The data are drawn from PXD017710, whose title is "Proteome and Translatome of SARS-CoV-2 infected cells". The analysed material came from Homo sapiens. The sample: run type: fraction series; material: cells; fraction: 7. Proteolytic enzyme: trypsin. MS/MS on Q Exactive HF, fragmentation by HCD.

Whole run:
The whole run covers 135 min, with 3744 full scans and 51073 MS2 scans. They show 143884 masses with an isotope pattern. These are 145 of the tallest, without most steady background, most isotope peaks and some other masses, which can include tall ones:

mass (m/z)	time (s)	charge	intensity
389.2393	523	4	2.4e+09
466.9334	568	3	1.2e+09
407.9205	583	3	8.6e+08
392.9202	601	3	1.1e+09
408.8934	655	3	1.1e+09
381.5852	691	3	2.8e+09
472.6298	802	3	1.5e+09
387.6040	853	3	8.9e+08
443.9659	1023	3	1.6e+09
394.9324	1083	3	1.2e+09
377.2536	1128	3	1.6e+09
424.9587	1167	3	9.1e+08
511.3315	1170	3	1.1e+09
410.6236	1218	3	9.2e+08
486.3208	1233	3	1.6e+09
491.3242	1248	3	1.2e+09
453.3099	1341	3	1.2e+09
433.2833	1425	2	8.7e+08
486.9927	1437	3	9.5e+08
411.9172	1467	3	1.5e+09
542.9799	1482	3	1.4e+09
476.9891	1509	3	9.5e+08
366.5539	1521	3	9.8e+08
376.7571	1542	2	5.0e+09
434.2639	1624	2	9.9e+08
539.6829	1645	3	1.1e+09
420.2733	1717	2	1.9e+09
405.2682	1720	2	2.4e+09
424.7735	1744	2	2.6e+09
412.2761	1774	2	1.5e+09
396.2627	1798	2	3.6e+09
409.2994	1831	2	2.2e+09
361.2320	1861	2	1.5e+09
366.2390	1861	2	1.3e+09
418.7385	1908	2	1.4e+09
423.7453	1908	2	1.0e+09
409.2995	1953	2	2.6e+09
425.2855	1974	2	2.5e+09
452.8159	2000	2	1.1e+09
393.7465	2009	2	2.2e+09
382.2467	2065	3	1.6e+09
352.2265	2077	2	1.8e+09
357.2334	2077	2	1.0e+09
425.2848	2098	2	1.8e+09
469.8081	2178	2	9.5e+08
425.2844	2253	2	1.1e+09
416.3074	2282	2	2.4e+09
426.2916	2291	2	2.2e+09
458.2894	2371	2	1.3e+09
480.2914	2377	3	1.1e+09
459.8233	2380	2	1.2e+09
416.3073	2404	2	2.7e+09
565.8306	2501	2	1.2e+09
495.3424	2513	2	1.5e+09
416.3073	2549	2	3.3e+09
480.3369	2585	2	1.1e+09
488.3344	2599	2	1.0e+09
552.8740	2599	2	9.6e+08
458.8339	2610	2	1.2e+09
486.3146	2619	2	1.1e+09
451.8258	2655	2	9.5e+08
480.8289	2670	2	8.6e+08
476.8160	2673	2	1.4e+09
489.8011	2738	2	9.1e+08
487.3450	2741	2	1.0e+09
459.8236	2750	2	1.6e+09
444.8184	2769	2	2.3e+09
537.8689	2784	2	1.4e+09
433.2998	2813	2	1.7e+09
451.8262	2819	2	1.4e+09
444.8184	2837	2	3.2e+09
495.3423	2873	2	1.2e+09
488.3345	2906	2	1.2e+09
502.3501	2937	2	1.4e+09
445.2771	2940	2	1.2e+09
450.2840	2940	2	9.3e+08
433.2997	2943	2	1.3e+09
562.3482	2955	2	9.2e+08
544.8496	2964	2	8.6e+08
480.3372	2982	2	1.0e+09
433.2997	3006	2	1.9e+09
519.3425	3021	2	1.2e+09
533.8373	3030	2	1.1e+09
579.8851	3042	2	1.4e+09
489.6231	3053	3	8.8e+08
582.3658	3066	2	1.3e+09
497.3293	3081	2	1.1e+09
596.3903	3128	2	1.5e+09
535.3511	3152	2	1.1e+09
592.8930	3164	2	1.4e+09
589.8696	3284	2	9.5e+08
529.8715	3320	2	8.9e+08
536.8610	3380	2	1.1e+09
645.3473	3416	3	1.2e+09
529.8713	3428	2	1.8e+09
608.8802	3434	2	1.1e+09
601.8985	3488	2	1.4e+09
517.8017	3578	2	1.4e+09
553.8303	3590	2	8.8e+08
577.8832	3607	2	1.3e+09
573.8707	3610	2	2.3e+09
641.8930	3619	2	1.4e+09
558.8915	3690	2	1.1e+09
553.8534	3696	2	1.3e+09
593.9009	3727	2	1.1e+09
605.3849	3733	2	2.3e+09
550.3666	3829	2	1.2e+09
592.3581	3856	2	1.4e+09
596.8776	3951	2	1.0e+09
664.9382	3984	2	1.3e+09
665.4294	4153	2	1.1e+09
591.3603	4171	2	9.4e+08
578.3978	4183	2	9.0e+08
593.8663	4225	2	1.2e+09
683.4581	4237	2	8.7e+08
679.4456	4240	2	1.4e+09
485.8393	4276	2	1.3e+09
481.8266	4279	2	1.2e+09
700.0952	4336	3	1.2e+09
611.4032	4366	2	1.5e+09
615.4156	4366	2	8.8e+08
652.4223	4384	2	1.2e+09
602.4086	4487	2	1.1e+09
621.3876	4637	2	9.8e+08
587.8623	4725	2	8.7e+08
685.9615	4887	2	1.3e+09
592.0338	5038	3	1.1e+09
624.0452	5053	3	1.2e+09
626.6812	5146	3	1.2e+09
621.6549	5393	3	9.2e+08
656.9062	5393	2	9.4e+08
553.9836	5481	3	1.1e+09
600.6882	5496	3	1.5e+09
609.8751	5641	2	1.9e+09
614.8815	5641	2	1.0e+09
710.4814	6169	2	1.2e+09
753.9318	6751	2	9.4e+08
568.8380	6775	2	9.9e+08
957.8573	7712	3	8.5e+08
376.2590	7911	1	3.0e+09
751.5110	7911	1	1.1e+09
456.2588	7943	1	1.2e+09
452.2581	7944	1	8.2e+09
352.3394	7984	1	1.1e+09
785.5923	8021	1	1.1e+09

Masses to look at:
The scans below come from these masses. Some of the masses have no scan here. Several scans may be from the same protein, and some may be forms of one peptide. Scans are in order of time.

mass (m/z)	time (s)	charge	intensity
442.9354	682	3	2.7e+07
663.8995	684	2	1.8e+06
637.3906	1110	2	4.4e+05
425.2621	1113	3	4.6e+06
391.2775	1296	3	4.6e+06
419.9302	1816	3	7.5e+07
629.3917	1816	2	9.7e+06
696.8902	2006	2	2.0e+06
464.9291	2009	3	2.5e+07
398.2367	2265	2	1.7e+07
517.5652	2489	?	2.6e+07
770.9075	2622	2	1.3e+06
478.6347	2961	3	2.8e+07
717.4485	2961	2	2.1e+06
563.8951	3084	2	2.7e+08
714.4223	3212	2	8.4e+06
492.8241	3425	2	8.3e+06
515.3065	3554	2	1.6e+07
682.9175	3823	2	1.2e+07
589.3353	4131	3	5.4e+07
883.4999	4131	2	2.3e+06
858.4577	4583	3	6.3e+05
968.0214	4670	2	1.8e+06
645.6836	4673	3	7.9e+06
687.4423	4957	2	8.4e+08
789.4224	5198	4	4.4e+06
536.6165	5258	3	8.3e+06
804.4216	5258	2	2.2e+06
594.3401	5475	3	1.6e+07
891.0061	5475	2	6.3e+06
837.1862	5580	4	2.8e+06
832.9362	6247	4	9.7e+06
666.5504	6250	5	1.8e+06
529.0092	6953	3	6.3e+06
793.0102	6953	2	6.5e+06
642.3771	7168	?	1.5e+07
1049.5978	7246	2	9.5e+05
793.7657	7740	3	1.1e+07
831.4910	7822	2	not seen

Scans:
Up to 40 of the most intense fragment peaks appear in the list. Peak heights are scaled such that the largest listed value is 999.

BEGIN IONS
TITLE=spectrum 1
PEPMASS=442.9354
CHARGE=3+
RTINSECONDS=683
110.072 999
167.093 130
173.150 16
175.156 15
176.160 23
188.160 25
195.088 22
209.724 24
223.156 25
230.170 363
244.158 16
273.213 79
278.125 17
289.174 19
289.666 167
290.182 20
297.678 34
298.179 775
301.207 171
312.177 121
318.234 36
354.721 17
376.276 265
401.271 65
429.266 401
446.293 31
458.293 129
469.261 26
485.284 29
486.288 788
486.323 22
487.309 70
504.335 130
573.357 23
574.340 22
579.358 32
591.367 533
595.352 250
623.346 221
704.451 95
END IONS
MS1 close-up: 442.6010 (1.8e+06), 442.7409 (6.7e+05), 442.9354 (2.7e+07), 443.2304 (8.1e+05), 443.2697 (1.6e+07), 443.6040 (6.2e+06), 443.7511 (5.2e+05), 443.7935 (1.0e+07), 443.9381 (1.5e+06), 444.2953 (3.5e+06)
Annotated peaks:
y1 +K[+229.1629]: 376.276
y2 +Q: 504.335
y3 +S: 591.367
y4 +I: 704.451
b1 +[+229.1629]-A: 301.207
b2 +Q: 429.266
b3 +G: 486.288
b4 +H: 623.346
b4(2+): 312.177
y2-H2O: 486.323
y2-NH3: 487.309
y2-NH3(2+): 244.158
y3-H2O: 573.357
y3-NH3: 574.340
b3-NH3: 469.261
a1: 273.213
a2: 401.271
a3: 458.293
a4: 595.352
int. GH-CO: 167.093
int. GH: 195.088
Imm-H: 110.072
cleaved tag: 230.170
Top hit: [+229.1629]-AQGHISQK[+229.1629] 99%

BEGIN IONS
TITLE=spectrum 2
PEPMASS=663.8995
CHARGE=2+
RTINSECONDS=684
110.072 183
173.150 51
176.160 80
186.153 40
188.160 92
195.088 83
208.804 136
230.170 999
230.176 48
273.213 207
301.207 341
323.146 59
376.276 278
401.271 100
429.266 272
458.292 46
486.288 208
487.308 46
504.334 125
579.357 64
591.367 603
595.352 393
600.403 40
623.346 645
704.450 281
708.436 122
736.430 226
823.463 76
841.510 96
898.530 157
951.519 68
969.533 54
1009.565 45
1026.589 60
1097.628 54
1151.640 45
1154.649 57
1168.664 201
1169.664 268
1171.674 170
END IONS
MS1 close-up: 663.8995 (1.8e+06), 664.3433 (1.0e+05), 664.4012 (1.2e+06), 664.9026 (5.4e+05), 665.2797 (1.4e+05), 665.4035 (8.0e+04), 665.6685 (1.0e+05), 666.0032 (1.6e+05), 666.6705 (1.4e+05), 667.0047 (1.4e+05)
The same neutral mass as scan 1, at another charge and at about the same time. Recurring here: scan 1's b1, b2, b3, b4, y1, y2, y3 and y4.
Annotated peaks:
y1 +K[+229.1629]: 376.276
y2 +Q: 504.334
y3 +S: 591.367
y4 +I: 704.450
y5 +H: 841.510
y6 +G: 898.530
y7 +Q: 1026.589
b1 +[+229.1629]-A: 301.207
b2 +Q: 429.266
b3 +G: 486.288
b4 +H: 623.346
b5 +I: 736.430
b6 +S: 823.463
b7 +Q: 951.519
y2-NH3: 487.308
y7-NH3: 1009.565
a1: 273.213
a2: 401.271
a3: 458.292
a4: 595.352
a5: 708.436
int. GH: 195.088
int. QGH: 323.146
Imm-H: 110.072
cleaved tag: 230.170
Top hit: [+229.1629]-AQGHISQK[+229.1629] 99%

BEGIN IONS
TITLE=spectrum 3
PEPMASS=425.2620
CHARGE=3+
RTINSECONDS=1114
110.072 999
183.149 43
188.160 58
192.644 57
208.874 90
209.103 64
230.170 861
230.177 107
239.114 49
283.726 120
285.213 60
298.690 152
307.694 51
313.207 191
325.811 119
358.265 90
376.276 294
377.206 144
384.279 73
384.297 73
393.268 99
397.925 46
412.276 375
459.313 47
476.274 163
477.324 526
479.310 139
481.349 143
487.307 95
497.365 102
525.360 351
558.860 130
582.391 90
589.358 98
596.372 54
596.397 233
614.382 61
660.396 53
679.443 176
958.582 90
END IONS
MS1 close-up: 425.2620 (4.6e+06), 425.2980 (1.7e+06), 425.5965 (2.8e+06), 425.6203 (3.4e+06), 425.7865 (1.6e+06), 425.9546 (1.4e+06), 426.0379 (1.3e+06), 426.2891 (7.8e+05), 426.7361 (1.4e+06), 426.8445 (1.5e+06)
Annotated peaks:
y1 +K[+229.1629]: 376.276
y2 +T: 477.324
y3 +H: 614.382
y3(2+): 307.694
b1 +[+229.1629]-M[+15.9949]: 377.206
b2 +V: 476.274
b3 +I: 589.358
b4 +A: 660.396
y1-H2O: 358.265
y2-H2O: 459.313
y3-H2O: 596.372
y3-H2O(2+): 298.690
b2-CH4SO: 412.276
b3-CH4SO: 525.360
b4-CH4SO: 596.397
Imm-H: 110.072
cleaved tag: 230.170
Top hit: [+229.1629]-M[+15.9949]VIAHTK[+229.1629] 99%

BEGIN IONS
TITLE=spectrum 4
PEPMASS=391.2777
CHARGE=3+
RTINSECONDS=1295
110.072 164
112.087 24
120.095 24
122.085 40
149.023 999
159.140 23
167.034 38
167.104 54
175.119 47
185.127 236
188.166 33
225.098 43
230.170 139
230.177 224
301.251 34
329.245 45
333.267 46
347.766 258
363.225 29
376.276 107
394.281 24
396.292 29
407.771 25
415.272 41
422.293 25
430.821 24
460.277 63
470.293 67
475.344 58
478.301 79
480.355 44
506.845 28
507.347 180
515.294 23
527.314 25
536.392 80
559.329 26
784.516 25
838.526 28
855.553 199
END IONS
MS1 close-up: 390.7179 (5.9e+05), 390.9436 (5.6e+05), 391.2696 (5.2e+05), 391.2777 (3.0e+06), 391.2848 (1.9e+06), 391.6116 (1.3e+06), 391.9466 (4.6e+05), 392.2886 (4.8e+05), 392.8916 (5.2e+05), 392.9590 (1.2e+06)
Annotated peaks: nothing assigned
Top hit: no reliable match

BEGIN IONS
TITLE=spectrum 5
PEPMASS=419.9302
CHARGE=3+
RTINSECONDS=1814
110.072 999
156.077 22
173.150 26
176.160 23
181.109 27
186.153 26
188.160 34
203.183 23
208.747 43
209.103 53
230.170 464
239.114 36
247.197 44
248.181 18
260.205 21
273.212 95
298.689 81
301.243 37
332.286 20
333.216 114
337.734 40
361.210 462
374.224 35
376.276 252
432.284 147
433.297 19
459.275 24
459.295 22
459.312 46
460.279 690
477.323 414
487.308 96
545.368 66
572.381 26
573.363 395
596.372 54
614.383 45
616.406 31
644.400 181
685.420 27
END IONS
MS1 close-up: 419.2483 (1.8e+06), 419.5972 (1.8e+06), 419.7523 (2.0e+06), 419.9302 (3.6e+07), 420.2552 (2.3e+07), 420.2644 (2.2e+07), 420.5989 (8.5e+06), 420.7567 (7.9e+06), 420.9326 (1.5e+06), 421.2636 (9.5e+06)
Compared with scan 3, the neutral mass is about 16.00 Da lighter. The peaks in common include scan 3's y1, y2 and y3. Shifted by that mass: scan 3's b1 to 361.210, b2 to 460.279, b3 to 573.363, b4 to 644.400.
Annotated peaks:
y1 +K[+229.1629]: 376.276
y2 +T: 477.323
y3 +H: 614.383
y4 +A: 685.420
b1 +[+229.1629]-M: 361.210
b2 +V: 460.279
b3 +I: 573.363
b4 +A: 644.400
y2-H2O: 459.312
y3-H2O: 596.372
y3-H2O(2+): 298.689
a1: 333.216
a2: 432.284
a3: 545.368
a4: 616.406
int. AH-CO: 181.109
int. AH: 209.103
int. HT: 239.114
Imm-H: 110.072
cleaved tag: 230.170
Top hit: [+229.1629]-MVIAHTK[+229.1629] 99%

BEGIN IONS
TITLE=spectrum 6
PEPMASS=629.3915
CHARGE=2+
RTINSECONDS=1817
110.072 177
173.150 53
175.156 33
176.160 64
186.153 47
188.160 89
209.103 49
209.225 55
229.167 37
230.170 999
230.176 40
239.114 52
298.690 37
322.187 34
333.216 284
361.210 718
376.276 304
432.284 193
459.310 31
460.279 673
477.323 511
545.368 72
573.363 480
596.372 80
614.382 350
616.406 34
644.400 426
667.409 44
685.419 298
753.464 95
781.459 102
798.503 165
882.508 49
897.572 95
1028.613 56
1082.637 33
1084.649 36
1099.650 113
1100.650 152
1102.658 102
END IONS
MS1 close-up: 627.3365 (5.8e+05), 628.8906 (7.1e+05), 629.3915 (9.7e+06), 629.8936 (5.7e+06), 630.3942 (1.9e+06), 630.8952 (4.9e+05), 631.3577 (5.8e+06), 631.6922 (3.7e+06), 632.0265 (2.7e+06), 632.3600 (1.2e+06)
Same neutral mass as scan 5, at another charge and at about the same time. Shared peaks include scan 5's b1, b2, b3, b4, y1, y2, y3 and y4.
Annotated peaks:
y1 +K[+229.1629]: 376.276
y2 +T: 477.323
y3 +H: 614.382
y4 +A: 685.419
y5 +I: 798.503
y6 +V: 897.572
b1 +[+229.1629]-M: 361.210
b2 +V: 460.279
b3 +I: 573.363
b4 +A: 644.400
b5 +H: 781.459
b6 +T: 882.508
y2-H2O: 459.310
y3-H2O: 596.372
y4-H2O: 667.409
a1: 333.216
a2: 432.284
a3: 545.368
a4: 616.406
a5: 753.464
int. AH: 209.103
int. HT: 239.114
int. IAH: 322.187
Imm-H: 110.072
cleaved tag: 230.170
Top hit: [+229.1629]-MVIAHTK[+229.1629] 99%

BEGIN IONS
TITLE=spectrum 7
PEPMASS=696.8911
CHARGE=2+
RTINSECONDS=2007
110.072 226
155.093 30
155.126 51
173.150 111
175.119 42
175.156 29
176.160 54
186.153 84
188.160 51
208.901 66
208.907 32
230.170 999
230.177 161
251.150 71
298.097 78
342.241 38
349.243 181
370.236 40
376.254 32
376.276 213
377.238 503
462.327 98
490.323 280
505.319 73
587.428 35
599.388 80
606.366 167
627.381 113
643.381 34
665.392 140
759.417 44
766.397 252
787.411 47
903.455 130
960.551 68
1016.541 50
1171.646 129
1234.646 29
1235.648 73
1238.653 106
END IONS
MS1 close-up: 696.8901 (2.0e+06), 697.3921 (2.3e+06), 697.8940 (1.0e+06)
Annotated peaks:
y1 +K[+229.1629]: 376.276
y2 +E: 505.319
y3 +T: 606.366
y4 +C[+57.0215]: 766.397
y5 +H: 903.455
y6 +L: 1016.541
b1 +[+229.1629]-F: 377.238
b2 +L: 490.323
b3 +H: 627.381
b4 +C[+57.0215]: 787.411
a1: 349.243
a2: 462.327
a3: 599.388
a4: 759.417
int. LH: 251.150
int. HC[+57.0215]: 298.097
Imm-H: 110.072
cleaved tag: 230.170
Top hit: [+229.1629]-FLHC[+57.0215]TEK[+229.1629] 99%

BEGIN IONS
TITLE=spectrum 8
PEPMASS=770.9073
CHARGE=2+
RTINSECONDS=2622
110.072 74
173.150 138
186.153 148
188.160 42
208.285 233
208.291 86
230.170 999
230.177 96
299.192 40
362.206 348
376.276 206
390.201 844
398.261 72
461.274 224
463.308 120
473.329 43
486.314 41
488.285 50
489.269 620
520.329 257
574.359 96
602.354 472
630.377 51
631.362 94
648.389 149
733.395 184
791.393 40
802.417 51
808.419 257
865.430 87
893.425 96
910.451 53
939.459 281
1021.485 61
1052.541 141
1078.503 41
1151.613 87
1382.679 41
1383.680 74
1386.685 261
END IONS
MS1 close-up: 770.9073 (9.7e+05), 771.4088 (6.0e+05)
Annotated peaks:
y1 +K[+229.1629]: 376.276
y2 +S: 463.308
y3 +G: 520.329
y4 +Q: 648.389
y5 +C[+57.0215]: 808.419
y6 +M: 939.459
y7 +I: 1052.541
y8 +V: 1151.613
b1 +[+229.1629]-C[+57.0215]: 390.201
b2 +V: 489.269
b3 +I: 602.354
b4 +M: 733.395
b5 +C[+57.0215]: 893.425
b6 +Q: 1021.485
b7 +G: 1078.503
y4-H2O: 630.377
y4-NH3: 631.362
y5-NH3: 791.393
a1: 362.206
a2: 461.274
a3: 574.359
a5: 865.430
cleaved tag: 230.170
Top hit: [+229.1629]-C[+57.0215]VIMC[+57.0215]QGSK[+229.1629] 99%

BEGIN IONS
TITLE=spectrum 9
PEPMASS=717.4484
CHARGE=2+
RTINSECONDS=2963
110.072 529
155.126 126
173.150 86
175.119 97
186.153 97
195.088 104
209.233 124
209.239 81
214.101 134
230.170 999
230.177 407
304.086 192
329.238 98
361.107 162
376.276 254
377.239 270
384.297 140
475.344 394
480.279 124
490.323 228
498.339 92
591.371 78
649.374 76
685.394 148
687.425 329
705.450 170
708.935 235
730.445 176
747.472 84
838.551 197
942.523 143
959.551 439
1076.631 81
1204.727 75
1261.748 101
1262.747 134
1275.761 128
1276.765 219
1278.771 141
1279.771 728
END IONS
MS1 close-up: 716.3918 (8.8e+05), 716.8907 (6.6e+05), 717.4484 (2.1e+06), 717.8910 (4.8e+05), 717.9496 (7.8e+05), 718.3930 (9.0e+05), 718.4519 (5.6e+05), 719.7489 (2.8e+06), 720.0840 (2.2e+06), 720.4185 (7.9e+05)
Annotated peaks:
y1 +K[+229.1629]: 376.276
y2 +V: 475.344
y4 +PD: 687.425
b1 +[+229.1629]-F: 377.239
b2 +I: 490.323
b3 +T: 591.371
b4 +R: 747.472
b6 +PD: 959.551
b6(2+): 480.279
b4-NH3: 730.445
b6-NH3: 942.523
precursor-NH3(2+): 708.935
cleaved tag: 230.170
Top hit: [+229.1629]-FITRPDVK[+229.1629] 99%

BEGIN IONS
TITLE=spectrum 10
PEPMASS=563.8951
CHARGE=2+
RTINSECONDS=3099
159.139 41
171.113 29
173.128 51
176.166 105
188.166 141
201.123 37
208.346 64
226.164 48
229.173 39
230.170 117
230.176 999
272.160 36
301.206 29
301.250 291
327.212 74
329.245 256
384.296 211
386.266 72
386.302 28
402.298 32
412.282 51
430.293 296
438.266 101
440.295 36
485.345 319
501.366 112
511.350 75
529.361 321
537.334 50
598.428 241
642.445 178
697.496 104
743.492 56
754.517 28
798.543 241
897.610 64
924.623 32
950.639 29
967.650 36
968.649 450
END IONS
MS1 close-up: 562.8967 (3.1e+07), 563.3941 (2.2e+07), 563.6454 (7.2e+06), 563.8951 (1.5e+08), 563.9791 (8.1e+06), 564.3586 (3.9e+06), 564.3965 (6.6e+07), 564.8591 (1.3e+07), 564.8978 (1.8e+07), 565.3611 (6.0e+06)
Annotated peaks: nothing assigned
Top hit: none found

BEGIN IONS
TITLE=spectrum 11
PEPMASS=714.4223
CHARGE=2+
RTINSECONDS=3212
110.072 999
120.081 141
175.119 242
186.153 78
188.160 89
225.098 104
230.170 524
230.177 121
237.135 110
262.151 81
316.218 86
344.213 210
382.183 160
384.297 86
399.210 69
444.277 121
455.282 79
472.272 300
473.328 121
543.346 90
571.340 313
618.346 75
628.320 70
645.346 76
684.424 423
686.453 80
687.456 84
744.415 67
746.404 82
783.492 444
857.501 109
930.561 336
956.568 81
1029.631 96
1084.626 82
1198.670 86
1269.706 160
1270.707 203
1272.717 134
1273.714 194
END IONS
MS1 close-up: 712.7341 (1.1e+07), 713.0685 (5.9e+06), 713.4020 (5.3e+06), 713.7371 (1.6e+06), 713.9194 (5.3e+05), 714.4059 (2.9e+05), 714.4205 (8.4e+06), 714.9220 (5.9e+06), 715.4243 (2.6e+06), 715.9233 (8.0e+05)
Annotated peaks:
y1 +R: 175.119
y2 +S: 262.151
y3 +H: 399.210
y5 +FV: 645.346
y6 +V: 744.415
y7 +L: 857.501
y8 +V: 956.568
y9 +Q: 1084.626
b1 +[+229.1629]-N: 344.213
b2 +Q: 472.272
b3 +V: 571.340
b4 +L: 684.424
b5 +V: 783.492
b6 +F: 930.561
b7 +V: 1029.631
y3-NH3: 382.183
y5-NH3: 628.320
a1: 316.218
a2: 444.277
a3: 543.346
int. HS: 225.098
int. VH: 237.135
Imm-H: 110.072
Imm-F: 120.081
cleaved tag: 230.170
Top hit: [+229.1629]-NQVLVFVHSR 99%

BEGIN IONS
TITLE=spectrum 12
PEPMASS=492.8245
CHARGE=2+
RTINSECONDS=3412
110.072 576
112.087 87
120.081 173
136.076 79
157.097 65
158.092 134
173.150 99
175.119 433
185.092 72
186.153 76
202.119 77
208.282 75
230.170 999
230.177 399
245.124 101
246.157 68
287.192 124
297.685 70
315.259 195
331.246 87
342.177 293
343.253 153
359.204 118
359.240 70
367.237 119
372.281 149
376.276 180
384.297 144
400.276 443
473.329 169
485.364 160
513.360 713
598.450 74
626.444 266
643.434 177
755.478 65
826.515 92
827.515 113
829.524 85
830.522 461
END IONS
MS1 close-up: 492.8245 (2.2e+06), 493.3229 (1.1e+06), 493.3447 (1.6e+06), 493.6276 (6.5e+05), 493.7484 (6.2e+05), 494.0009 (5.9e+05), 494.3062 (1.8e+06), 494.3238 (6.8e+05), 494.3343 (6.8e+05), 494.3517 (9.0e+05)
Annotated peaks:
y1 +R: 175.119
y3 +PS: 359.204
b1 +[+229.1629]-G: 287.192
b2 +L: 400.276
b3 +L: 513.360
b4 +L: 626.444
y1-NH3: 158.092
y2-NH3: 245.124
y3-NH3: 342.177
a2: 372.281
a3: 485.364
a4: 598.450
Imm-R-NH3: 112.087
cleaved tag: 230.170
Top hit: [+229.1629]-GLLLPSR 90%

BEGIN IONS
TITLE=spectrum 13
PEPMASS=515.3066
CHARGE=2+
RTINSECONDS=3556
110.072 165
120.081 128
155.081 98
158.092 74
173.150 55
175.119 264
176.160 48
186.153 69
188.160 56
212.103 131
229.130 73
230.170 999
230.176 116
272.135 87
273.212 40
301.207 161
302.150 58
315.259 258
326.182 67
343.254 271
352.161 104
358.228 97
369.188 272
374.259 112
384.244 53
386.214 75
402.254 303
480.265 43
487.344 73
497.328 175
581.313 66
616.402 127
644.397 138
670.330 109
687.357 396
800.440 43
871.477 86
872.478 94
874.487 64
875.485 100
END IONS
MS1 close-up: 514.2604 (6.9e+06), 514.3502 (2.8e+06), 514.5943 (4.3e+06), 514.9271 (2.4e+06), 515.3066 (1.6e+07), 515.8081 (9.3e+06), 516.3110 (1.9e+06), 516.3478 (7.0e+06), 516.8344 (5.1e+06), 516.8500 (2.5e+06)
Annotated peaks:
y1 +R: 175.119
y3 +PN: 386.214
y6 +PGF: 687.357
b1 +[+229.1629]-L: 343.254
b3 +PG: 497.328
b4 +F: 644.397
y1-NH3: 158.092
y2-NH3: 272.135
y3-NH3: 369.188
y6-NH3: 670.330
a1: 315.259
a4: 616.402
int. PGF: 302.150
Imm-F: 120.081
cleaved tag: 230.170
Top hit: [+229.1629]-LPGFPNR 95%

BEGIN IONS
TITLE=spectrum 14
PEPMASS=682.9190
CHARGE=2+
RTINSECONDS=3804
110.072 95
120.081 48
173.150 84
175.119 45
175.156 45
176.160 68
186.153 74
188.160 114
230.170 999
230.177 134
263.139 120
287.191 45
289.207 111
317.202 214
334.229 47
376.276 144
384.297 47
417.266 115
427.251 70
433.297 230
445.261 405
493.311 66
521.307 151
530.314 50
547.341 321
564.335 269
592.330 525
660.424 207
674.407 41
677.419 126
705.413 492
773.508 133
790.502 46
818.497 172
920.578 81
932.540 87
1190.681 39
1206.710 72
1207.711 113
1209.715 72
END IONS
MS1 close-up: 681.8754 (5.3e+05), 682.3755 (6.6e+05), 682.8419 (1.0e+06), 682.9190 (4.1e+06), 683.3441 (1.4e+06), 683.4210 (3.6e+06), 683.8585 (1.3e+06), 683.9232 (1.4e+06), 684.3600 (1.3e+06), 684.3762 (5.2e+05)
Annotated peaks:
y1 +K[+229.1629]: 376.276
y2 +G: 433.297
y3 +N: 547.341
y4 +I: 660.424
y5 +L: 773.508
y6 +F: 920.578
b1 +[+229.1629]-S: 317.202
b2 +Q: 445.261
b3 +F: 592.330
b4 +L: 705.413
b5 +I: 818.497
b6 +N: 932.540
y3-NH3: 530.314
b2-H2O: 427.251
a1: 289.207
a2: 417.266
a3: 564.335
a4: 677.419
a5: 790.502
precursor-NH3(2+): 674.407
Imm-F: 120.081
cleaved tag: 230.170
Top hit: [+229.1629]-SQFLINGK[+229.1629] 99%

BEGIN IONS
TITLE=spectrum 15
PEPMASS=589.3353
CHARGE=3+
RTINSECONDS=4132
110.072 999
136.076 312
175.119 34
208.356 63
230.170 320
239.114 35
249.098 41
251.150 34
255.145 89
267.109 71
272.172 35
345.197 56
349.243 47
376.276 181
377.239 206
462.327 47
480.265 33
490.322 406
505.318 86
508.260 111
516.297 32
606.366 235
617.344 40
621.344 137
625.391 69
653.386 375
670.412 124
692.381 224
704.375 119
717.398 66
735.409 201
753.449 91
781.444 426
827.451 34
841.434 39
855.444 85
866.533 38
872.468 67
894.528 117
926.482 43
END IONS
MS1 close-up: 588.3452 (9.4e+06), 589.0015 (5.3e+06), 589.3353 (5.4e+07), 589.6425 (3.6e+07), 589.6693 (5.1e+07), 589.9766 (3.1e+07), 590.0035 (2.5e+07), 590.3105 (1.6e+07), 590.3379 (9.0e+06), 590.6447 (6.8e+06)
Annotated peaks:
y1 +K[+229.1629]: 376.276
y2 +E: 505.318
y3 +T: 606.366
y4 +E: 735.409
y5 +H: 872.468
b1 +[+229.1629]-F: 377.239
b2 +L: 490.322
b3 +Y: 653.386
b4 +Q: 781.444
b5 +L: 894.528
b6(2+) +H: 516.297
y4-H2O: 717.398
y5-NH3: 855.444
a1: 349.243
a2: 462.327
a3: 625.391
a4: 753.449
a5: 866.533
int. HE-CO: 239.114
int. HE-H2O: 249.098
int. LH: 251.150
int. HE: 267.109
Imm-H: 110.072
Imm-Y: 136.076
cleaved tag: 230.170
Top hit: [+229.1629]-FLYQLHETEK[+229.1629] 99%

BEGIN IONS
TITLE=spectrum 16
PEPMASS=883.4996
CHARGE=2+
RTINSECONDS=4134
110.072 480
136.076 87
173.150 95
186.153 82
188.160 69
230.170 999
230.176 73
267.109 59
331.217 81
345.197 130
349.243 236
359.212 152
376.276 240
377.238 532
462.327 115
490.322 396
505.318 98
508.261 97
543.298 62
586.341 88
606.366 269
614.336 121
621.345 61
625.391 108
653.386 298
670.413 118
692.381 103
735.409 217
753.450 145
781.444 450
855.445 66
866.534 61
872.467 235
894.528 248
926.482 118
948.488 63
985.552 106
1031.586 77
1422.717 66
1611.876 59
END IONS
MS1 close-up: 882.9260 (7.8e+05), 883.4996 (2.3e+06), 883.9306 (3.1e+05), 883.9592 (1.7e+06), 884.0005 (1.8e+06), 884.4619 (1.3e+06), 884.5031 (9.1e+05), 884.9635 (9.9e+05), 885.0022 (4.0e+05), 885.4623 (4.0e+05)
The same neutral mass as scan 15, at another charge and at about the same time. Shared peaks include that scan's b3, b4, b5, y1, y2, y3, y4 and y5.
Annotated peaks:
y1 +K[+229.1629]: 376.276
y2 +E: 505.318
y3 +T: 606.366
y4 +E: 735.409
y5 +H: 872.467
y6 +L: 985.552
b1 +[+229.1629]-F: 377.238
b2 +L: 490.322
b3 +Y: 653.386
b4 +Q: 781.444
b5 +L: 894.528
b6 +H: 1031.586
y5-NH3: 855.445
a1: 349.243
a2: 462.327
a3: 625.391
a4: 753.450
a5: 866.534
int. HE: 267.109
Imm-H: 110.072
Imm-Y: 136.076
cleaved tag: 230.170
Top hit: [+229.1629]-FLYQLHETEK[+229.1629] 99%

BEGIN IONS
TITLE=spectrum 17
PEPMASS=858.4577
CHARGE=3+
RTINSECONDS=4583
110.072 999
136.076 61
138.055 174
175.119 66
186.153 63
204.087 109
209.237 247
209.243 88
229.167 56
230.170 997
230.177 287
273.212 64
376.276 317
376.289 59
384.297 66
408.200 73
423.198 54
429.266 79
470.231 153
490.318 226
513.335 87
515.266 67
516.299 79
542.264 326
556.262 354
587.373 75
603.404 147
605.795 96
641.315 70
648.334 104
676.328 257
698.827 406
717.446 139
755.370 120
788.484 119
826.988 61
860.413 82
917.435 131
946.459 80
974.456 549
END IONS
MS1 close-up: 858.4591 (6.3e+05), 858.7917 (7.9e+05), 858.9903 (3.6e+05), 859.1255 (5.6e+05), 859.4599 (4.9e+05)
Annotated peaks:
y1 +K[+229.1629]: 376.276
y2 +N: 490.318
y3 +I: 603.404
y4 +N: 717.446
y5 +A: 788.484
b3 +[+229.1629]-AGA: 429.266
b4 +S: 516.299
b5 +C[+57.0215]: 676.328
b7 +PS: 860.413
b8 +G: 917.435
b9 +G: 974.456
b10(2+) +H: 556.262
b11(2+) +V: 605.795
b12(2+) +A: 641.315
b13(2+) +D: 698.827
b14(2+) +I: 755.370
a1: 273.212
a5: 648.334
a9: 946.459
int. HVAD: 423.198
Imm-H: 110.072
Imm-Y: 136.076
cleaved tag: 230.170
Top hit: [+229.1629]-AGASC[+57.0215]PSGGHVADIYLANINK[+229.1629] 99%

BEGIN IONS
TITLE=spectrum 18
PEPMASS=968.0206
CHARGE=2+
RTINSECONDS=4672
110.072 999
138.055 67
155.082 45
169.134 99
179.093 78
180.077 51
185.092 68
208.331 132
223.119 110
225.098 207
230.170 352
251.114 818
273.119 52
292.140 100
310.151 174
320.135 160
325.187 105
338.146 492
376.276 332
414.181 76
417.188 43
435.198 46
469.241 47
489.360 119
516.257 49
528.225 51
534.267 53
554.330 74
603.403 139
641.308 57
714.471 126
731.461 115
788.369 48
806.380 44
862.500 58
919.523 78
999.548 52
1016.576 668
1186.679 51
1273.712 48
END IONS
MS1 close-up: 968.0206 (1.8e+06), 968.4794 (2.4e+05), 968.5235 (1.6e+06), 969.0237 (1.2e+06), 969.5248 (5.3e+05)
Annotated peaks:
y1 +K[+229.1629]: 376.276
y2 +L: 489.360
y3 +N: 603.403
y4 +Q: 731.461
y5 +M: 862.500
y6 +G: 919.523
y7 +P: 1016.576
y9 +GL: 1186.679
y10 +S: 1273.712
b2 +[+42.0106]-AH: 251.114
b3 +S: 338.146
b4 +P: 435.198
b5 +V: 534.267
b8 +QSG: 806.380
y7-NH3: 999.548
b3-H2O: 320.135
b4-H2O: 417.188
b5-H2O: 516.257
b8-H2O: 788.369
a2: 223.119
a3: 310.151
int. PG: 155.082
int. SP: 185.092
int. HS: 225.098
int. QSG: 273.119
int. PVQ: 325.187
int. PGMQ: 414.181
int. PVQSG: 469.241
int. PGMQN: 528.225
int. PGMQNL: 641.308
Imm-H: 110.072
cleaved tag: 230.170
Top hit: [+42.0106]-AHSPVQSGLPGMQNLK[+229.1629] 99%

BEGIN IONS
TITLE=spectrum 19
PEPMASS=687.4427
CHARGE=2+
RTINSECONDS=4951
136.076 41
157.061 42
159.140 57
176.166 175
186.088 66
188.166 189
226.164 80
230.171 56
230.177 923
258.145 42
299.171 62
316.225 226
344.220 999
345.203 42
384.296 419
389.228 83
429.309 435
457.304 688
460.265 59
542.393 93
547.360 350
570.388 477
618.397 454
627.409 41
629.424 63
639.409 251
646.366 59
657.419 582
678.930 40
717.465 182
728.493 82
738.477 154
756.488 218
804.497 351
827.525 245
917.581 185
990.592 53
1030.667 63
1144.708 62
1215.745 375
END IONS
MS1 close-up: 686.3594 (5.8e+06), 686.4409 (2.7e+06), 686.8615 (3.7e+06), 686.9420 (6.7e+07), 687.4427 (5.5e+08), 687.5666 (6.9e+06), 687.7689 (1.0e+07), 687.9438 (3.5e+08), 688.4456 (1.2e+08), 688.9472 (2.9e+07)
Annotated peaks:
y5: 804.497
y6 +L: 917.581
y7 +L: 1030.667
b1 +[+229.1629]-N: 344.220
b2 +L: 457.304
b3 +L: 570.388
a2: 429.309
a3: 542.393
precursor-NH3(2+): 678.930
cleaved tag: 230.171
Top hit: [+229.1629]-NLLISDLK[+229.1629] 60%; [+229.1629]-NLLSIDLK[+229.1629] 20%
The peaks leave doubt about the order of one residue pair.

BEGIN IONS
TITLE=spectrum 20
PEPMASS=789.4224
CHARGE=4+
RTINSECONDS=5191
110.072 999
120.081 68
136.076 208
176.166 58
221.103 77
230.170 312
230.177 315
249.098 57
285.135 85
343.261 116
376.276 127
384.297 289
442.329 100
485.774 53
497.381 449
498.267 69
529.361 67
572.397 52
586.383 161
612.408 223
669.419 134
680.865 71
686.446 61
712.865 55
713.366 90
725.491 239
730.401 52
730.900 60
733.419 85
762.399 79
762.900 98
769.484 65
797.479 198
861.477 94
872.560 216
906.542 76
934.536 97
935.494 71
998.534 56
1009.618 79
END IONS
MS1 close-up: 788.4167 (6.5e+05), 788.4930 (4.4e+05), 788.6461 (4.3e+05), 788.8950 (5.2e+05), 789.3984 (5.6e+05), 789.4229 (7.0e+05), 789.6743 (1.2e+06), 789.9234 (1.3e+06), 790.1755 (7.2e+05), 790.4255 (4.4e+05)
Annotated peaks: nothing assigned
Top hit: no confident match

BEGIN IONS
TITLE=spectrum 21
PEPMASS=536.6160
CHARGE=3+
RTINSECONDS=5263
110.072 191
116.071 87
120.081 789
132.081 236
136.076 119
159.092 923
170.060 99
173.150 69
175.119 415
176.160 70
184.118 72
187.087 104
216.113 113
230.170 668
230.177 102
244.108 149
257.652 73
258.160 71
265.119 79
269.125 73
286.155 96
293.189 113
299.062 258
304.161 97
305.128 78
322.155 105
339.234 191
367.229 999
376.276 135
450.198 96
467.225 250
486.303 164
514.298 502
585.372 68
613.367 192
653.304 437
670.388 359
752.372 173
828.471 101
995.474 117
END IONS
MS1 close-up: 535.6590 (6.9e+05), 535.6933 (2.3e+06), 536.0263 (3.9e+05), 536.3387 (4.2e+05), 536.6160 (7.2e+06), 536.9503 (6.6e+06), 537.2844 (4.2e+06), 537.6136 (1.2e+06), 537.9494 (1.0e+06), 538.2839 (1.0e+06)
Annotated peaks:
y1 +R: 175.119
y2 +E: 304.161
y3 +Y: 467.225
y4 +W: 653.304
y5 +V: 752.372
y7 +GW: 995.474
b1 +[+229.1629]-H: 367.229
b1(2+): 184.118
b2 +F: 514.298
b2(2+): 257.652
b3 +V: 613.367
b4 +G: 670.388
y3-NH3: 450.198
a1: 339.234
a2: 486.303
a3: 585.372
int. GW-CO: 216.113
int. GW: 244.108
int. WV-CO: 258.160
int. WV: 286.155
Imm-H: 110.072
Imm-F: 120.081
Imm-Y: 136.076
Imm-W: 159.092
cleaved tag: 230.170
Top hit: [+229.1629]-HFVGWVWYER 99%

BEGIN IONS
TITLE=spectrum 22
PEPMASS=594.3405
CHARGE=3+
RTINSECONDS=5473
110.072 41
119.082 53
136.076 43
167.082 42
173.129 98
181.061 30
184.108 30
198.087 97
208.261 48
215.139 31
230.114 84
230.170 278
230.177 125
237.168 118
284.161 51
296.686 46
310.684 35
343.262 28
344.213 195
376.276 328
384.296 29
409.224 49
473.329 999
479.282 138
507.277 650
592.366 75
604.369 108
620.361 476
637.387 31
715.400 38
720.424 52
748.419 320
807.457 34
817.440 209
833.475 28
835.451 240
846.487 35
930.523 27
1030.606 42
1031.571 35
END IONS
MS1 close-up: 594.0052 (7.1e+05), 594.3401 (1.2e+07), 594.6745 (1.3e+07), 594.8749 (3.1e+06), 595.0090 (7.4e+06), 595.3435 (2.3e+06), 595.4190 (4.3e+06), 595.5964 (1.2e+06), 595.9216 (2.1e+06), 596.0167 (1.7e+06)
Annotated peaks:
y1 +K[+229.1629]: 376.276
y2 +P: 473.329
y2(2+): 237.168
y3 +M: 604.369
y5 +TQ: 833.475
b1 +[+229.1629]-N: 344.213
b2 +Y: 507.277
b3 +I: 620.361
b4 +Q: 748.419
b5 +S: 835.451
y4-NH3: 715.400
b5-H2O: 817.440
b6-H2O: 930.523
b7-H2O: 1031.571
a2: 479.282
a3: 592.366
a4: 720.424
a5: 807.457
int. LT: 215.139
int. TQ: 230.114
Imm-Y: 136.076
cleaved tag: 230.170
Top hit: [+229.1629]-NYIQSLTQMPK[+229.1629] 99%

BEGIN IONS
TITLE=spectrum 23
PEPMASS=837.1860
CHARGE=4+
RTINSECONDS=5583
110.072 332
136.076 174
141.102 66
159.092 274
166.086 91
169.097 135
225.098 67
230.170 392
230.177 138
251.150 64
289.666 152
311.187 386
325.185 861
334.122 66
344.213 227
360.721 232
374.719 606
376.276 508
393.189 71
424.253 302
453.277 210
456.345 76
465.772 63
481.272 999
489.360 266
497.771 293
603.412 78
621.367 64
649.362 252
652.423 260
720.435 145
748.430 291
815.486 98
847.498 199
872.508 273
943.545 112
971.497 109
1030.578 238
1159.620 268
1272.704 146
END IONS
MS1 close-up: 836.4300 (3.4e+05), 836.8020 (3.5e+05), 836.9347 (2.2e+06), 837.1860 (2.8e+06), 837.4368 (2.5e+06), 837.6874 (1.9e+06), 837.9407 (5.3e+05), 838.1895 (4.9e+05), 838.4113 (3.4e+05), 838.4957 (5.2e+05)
Annotated peaks:
y1 +K[+229.1629]: 376.276
y2 +L: 489.360
y3 +Y: 652.423
y4 +Y: 815.486
y5 +G: 872.508
y6 +A: 943.545
y7 +S: 1030.578
y8 +E: 1159.620
y9 +L: 1272.704
b1 +[+229.1629]-N: 344.213
b2 +H: 481.272
b3(2+) +P: 289.666
b4 +A: 649.362
b4(2+): 325.185
b5 +V: 748.430
b5(2+): 374.719
b6 +V: 847.498
b6(2+): 424.253
b7(2+) +M[+15.9949]: 497.771
a2: 453.277
a4: 621.367
a5: 720.435
int. PA-CO: 141.102
int. PA: 169.097
int. SH: 225.098
int. HL: 251.150
int. M[+15.9949]W: 334.122
int. PASH: 393.189
Imm-H: 110.072
Imm-Y: 136.076
Imm-W: 159.092
cleaved tag: 230.170
Top hit: [+229.1629]-NHPAVVM[+15.9949]WSVANEPASHLESAGYYLK[+229.1629] as its M+1 isotope 98%

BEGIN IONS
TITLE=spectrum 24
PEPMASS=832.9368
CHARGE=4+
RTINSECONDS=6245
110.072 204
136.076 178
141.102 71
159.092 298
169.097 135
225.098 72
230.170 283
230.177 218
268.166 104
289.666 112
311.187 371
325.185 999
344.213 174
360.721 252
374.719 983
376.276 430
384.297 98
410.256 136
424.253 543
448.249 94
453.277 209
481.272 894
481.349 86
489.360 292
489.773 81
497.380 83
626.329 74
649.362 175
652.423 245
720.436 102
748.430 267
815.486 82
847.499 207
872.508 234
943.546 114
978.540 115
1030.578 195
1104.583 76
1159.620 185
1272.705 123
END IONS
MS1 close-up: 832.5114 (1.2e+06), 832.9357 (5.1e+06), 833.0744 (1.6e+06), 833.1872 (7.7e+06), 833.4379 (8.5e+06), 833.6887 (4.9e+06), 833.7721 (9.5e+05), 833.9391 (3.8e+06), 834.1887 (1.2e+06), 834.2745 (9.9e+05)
Annotated peaks:
y1 +K[+229.1629]: 376.276
y2 +L: 489.360
y3 +Y: 652.423
y4 +Y: 815.486
y5 +G: 872.508
y6 +A: 943.546
y7 +S: 1030.578
y8 +E: 1159.620
y9 +L: 1272.705
b1 +[+229.1629]-N: 344.213
b2 +H: 481.272
b3(2+) +P: 289.666
b4 +A: 649.362
b4(2+): 325.185
b5 +V: 748.430
b5(2+): 374.719
b6 +V: 847.499
b6(2+): 424.253
b7 +M: 978.540
b7(2+): 489.773
b9(2+) +WS: 626.329
a2: 453.277
a5: 720.436
int. PA-CO: 141.102
int. PA: 169.097
int. SH: 225.098
int. PAV: 268.166
Imm-H: 110.072
Imm-Y: 136.076
Imm-W: 159.092
cleaved tag: 230.170
Top hit: [+229.1629]-NHPAVVMWSVANEPASHLESAGYYLK[+229.1629] 99%

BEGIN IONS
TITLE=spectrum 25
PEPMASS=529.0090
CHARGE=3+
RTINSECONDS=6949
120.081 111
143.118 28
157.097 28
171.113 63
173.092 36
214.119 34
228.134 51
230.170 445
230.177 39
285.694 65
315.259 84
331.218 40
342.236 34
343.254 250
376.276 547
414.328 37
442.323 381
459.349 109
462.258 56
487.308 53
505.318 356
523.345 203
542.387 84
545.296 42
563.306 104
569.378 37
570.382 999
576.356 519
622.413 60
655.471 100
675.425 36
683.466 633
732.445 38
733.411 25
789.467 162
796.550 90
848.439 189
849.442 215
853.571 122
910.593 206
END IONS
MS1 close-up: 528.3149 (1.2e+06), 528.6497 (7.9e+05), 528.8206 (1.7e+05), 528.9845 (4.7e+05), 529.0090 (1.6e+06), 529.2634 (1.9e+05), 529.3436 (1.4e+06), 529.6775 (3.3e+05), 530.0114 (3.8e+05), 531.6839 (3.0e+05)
Annotated peaks:
y1 +K[+229.1629]: 376.276
y2 +E: 505.318
y3 +A: 576.356
y4 +V: 675.425
y5 +G: 732.445
y6 +G: 789.467
b1 +[+229.1629]-L: 343.254
b2 +V: 442.323
b3 +Q: 570.382
b4 +L: 683.466
b5 +L: 796.550
b6 +G: 853.571
b7 +G: 910.593
y2-H2O: 487.308
a1: 315.259
a2: 414.328
a3: 542.387
a4: 655.471
int. LG-CO: 143.118
int. GV: 157.097
int. LG: 171.113
int. GGV: 214.119
int. VQ: 228.134
cleaved tag: 230.170
Top hit: [+229.1629]-LVQLLGGVAEK[+229.1629] 99%

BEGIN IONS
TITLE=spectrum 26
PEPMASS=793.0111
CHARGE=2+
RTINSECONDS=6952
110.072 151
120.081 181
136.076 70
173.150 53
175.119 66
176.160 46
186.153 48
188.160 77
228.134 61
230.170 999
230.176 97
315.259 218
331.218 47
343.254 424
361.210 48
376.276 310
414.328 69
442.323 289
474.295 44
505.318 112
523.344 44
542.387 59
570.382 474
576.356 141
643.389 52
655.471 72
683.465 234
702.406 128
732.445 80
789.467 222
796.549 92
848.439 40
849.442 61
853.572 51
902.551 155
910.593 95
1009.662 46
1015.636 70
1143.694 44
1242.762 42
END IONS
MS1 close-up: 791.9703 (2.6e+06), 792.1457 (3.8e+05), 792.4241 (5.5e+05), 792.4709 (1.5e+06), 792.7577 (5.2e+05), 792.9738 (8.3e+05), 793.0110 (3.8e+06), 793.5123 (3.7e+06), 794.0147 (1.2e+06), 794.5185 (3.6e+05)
Same neutral mass as scan 25, in a different charge state and at about the same time. The peaks in common include that scan's b5, b6, b7, y1, y2, y3, y5 and y6.
Annotated peaks:
y1 +K[+229.1629]: 376.276
y2 +E: 505.318
y3 +A: 576.356
y5 +GV: 732.445
y6 +G: 789.467
y7 +L: 902.551
y8 +L: 1015.636
y9 +Q: 1143.694
y10 +V: 1242.762
b1 +[+229.1629]-L: 343.254
b2 +V: 442.323
b3 +Q: 570.382
b4 +L: 683.465
b5 +L: 796.549
b6 +G: 853.572
b7 +G: 910.593
b8 +V: 1009.662
a1: 315.259
a2: 414.328
a3: 542.387
a4: 655.471
int. VQ: 228.134
cleaved tag: 230.170
Top hit: [+229.1629]-LVQLLGGVAEK[+229.1629] 99%

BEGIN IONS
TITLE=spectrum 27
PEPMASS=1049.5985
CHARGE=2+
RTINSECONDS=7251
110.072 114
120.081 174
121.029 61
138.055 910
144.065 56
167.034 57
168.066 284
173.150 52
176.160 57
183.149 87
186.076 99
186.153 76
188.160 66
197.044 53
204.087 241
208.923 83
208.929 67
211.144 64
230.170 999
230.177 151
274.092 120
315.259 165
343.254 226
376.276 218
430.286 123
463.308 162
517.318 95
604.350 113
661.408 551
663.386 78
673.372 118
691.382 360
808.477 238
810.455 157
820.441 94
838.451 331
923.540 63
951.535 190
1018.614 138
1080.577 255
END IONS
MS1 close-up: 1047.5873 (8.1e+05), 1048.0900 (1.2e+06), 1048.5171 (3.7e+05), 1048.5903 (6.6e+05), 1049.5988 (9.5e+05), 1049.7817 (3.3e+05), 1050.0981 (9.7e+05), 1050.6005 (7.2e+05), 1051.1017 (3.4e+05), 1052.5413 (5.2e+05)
Annotated peaks:
y1 +K[+229.1629]: 376.276
y2 +S: 463.308
y4 +PT: 661.408
y5 +F: 808.477
y7 +PI: 1018.614
b1 +[+229.1629]-I: 343.254
b2 +S: 430.286
b3 +S: 517.318
b4 +S: 604.350
b5 +S: 691.382
b6 +F: 838.451
b7 +I: 951.535
b8 +E: 1080.577
b5-H2O: 673.372
b6-H2O: 820.441
a1: 315.259
a5: 663.386
a6: 810.455
a7: 923.540
int. PI-CO: 183.149
int. PI: 211.144
Imm-F: 120.081
cleaved tag: 230.170
Top hit: [+229.1629]-ISSSSFIEPIFPTSK[+229.1629] 99%

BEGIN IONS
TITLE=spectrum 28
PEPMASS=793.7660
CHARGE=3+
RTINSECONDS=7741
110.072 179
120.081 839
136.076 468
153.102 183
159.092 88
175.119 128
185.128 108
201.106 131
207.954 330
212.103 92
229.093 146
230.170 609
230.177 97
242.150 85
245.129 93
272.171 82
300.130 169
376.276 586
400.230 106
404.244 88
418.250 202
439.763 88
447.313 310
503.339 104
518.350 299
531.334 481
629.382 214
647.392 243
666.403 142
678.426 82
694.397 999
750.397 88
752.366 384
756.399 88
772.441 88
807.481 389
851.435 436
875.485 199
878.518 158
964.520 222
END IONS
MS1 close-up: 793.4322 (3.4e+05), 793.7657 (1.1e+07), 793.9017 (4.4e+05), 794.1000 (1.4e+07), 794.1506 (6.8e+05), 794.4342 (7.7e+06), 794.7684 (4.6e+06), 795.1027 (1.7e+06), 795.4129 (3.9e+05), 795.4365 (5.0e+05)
Annotated peaks:
y1 +R: 175.119
y2 +P: 272.171
y3 +Q: 400.230
y7: 756.399
b4: 752.366
b5 +V: 851.435
b6 +L: 964.520
int. ALG: 242.150
Imm-F: 120.081
Imm-Y: 136.076
cleaved tag: 230.170
Top hit: [+229.1629]-ETYEVLLSFIQAALGDQPR 90%

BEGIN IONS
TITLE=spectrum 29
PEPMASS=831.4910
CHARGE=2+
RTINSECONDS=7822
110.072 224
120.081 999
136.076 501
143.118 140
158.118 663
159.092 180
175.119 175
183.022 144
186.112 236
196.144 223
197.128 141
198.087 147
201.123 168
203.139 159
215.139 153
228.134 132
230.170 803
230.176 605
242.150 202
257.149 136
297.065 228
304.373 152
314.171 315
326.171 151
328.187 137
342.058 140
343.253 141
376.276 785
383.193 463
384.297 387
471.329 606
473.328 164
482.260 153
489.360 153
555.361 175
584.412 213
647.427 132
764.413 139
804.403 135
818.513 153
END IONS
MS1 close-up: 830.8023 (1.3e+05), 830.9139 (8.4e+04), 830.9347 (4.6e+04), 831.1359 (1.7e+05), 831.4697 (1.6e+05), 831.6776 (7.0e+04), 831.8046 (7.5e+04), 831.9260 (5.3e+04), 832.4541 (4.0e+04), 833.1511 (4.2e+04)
Annotated peaks: nothing assigned
Top hit: no reliable match

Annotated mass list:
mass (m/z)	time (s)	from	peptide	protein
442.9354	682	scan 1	[+229.1629]-AQGHISQK[+229.1629]	PIK3C2A
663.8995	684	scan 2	[+229.1629]-AQGHISQK[+229.1629]	PIK3C2A
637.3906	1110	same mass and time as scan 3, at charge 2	[+229.1629]-M[+15.9949]VIAHTK[+229.1629]	GUSB
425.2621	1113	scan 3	[+229.1629]-M[+15.9949]VIAHTK[+229.1629]	GUSB
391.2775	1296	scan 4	not assigned	-
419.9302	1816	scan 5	[+229.1629]-MVIAHTK[+229.1629]	GUSB
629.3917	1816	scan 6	[+229.1629]-MVIAHTK[+229.1629]	GUSB
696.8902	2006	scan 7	[+229.1629]-FLHC[+57.0215]TEK[+229.1629]	SNRNP200
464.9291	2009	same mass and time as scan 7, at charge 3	[+229.1629]-FLHC[+57.0215]TEK[+229.1629]	SNRNP200
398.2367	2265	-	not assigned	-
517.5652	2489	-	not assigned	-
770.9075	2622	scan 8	[+229.1629]-C[+57.0215]VIMC[+57.0215]QGSK[+229.1629]	SNRNP200
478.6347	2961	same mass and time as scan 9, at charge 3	[+229.1629]-FITRPDVK[+229.1629]	TBCD
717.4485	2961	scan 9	[+229.1629]-FITRPDVK[+229.1629]	TBCD
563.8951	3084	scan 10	not assigned	-
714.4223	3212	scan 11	[+229.1629]-NQVLVFVHSR	SNRNP200
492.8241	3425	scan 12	[+229.1629]-GLLLPSR	TBCD
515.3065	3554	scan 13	[+229.1629]-LPGFPNR	PIK3C2A
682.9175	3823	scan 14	[+229.1629]-SQFLINGK[+229.1629]	GUSB
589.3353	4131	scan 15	[+229.1629]-FLYQLHETEK[+229.1629]	SNRNP200
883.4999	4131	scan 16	[+229.1629]-FLYQLHETEK[+229.1629]	SNRNP200
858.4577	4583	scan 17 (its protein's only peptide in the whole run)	[+229.1629]-AGASC[+57.0215]PSGGHVADIYLANINK[+229.1629]	SRGAP2 (rests on one peptide)
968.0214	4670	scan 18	[+42.0106]-AHSPVQSGLPGMQNLK[+229.1629]	STK24
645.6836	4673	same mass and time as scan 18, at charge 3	[+42.0106]-AHSPVQSGLPGMQNLK[+229.1629]	STK24
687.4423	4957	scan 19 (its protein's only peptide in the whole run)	[+229.1629]-NLLISDLK[+229.1629] (uncertain)	NOL4, if the peptide is right (rests on one peptide)
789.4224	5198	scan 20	not assigned	-
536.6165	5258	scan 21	[+229.1629]-HFVGWVWYER	GUSB
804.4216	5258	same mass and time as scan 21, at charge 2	[+229.1629]-HFVGWVWYER	GUSB
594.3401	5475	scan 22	[+229.1629]-NYIQSLTQMPK[+229.1629]	MAPK14
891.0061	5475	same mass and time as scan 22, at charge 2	[+229.1629]-NYIQSLTQMPK[+229.1629]	MAPK14
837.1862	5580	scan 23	[+229.1629]-NHPAVVM[+15.9949]WSVANEPASHLESAGYYLK[+229.1629] as its M+1 isotope	GUSB
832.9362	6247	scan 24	[+229.1629]-NHPAVVMWSVANEPASHLESAGYYLK[+229.1629]	GUSB
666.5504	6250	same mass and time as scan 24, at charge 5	[+229.1629]-NHPAVVMWSVANEPASHLESAGYYLK[+229.1629]	GUSB
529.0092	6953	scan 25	[+229.1629]-LVQLLGGVAEK[+229.1629]	PIK3C2A
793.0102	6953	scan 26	[+229.1629]-LVQLLGGVAEK[+229.1629]	PIK3C2A
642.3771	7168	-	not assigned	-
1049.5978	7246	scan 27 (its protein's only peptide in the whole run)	[+229.1629]-ISSSSFIEPIFPTSK[+229.1629]	TMTC3 (rests on one peptide)
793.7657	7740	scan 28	[+229.1629]-ETYEVLLSFIQAALGDQPR	SNRNP200
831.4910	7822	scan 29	not assigned	-

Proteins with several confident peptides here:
- Scans 1, 2, 13, 25 and 26: 3 peptides of Phosphatidylinositol 4-phosphate 3-kinase C2 domain-containing subunit alpha (PIK3C2A, O00443). These scans cover residues 349-356, 1052-1062 and 1482-1488 of its 1686 residues.
- Scans 3, 5, 6, 14, 21, 23 and 24: 4 peptides of Beta-glucuronidase (GUSB, P08236). These scans cover residues 94-103, 334-341 and 439-471 of its 651 residues.
- Scans 7, 8, 11, 15, 16 and 28: 5 peptides of U5 small nuclear ribonucleoprotein 200 kDa helicase (SNRNP200, O75643). These scans cover residues 111-129, 359-368, 719-728, 1589-1595 and 1702-1710 of its 2136 residues.
- Scans 9 and 12: 2 peptides of Tubulin-specific chaperone D (TBCD, Q9BTW9). These scans cover residues 214-221 and 430-436 of its 1192 residues.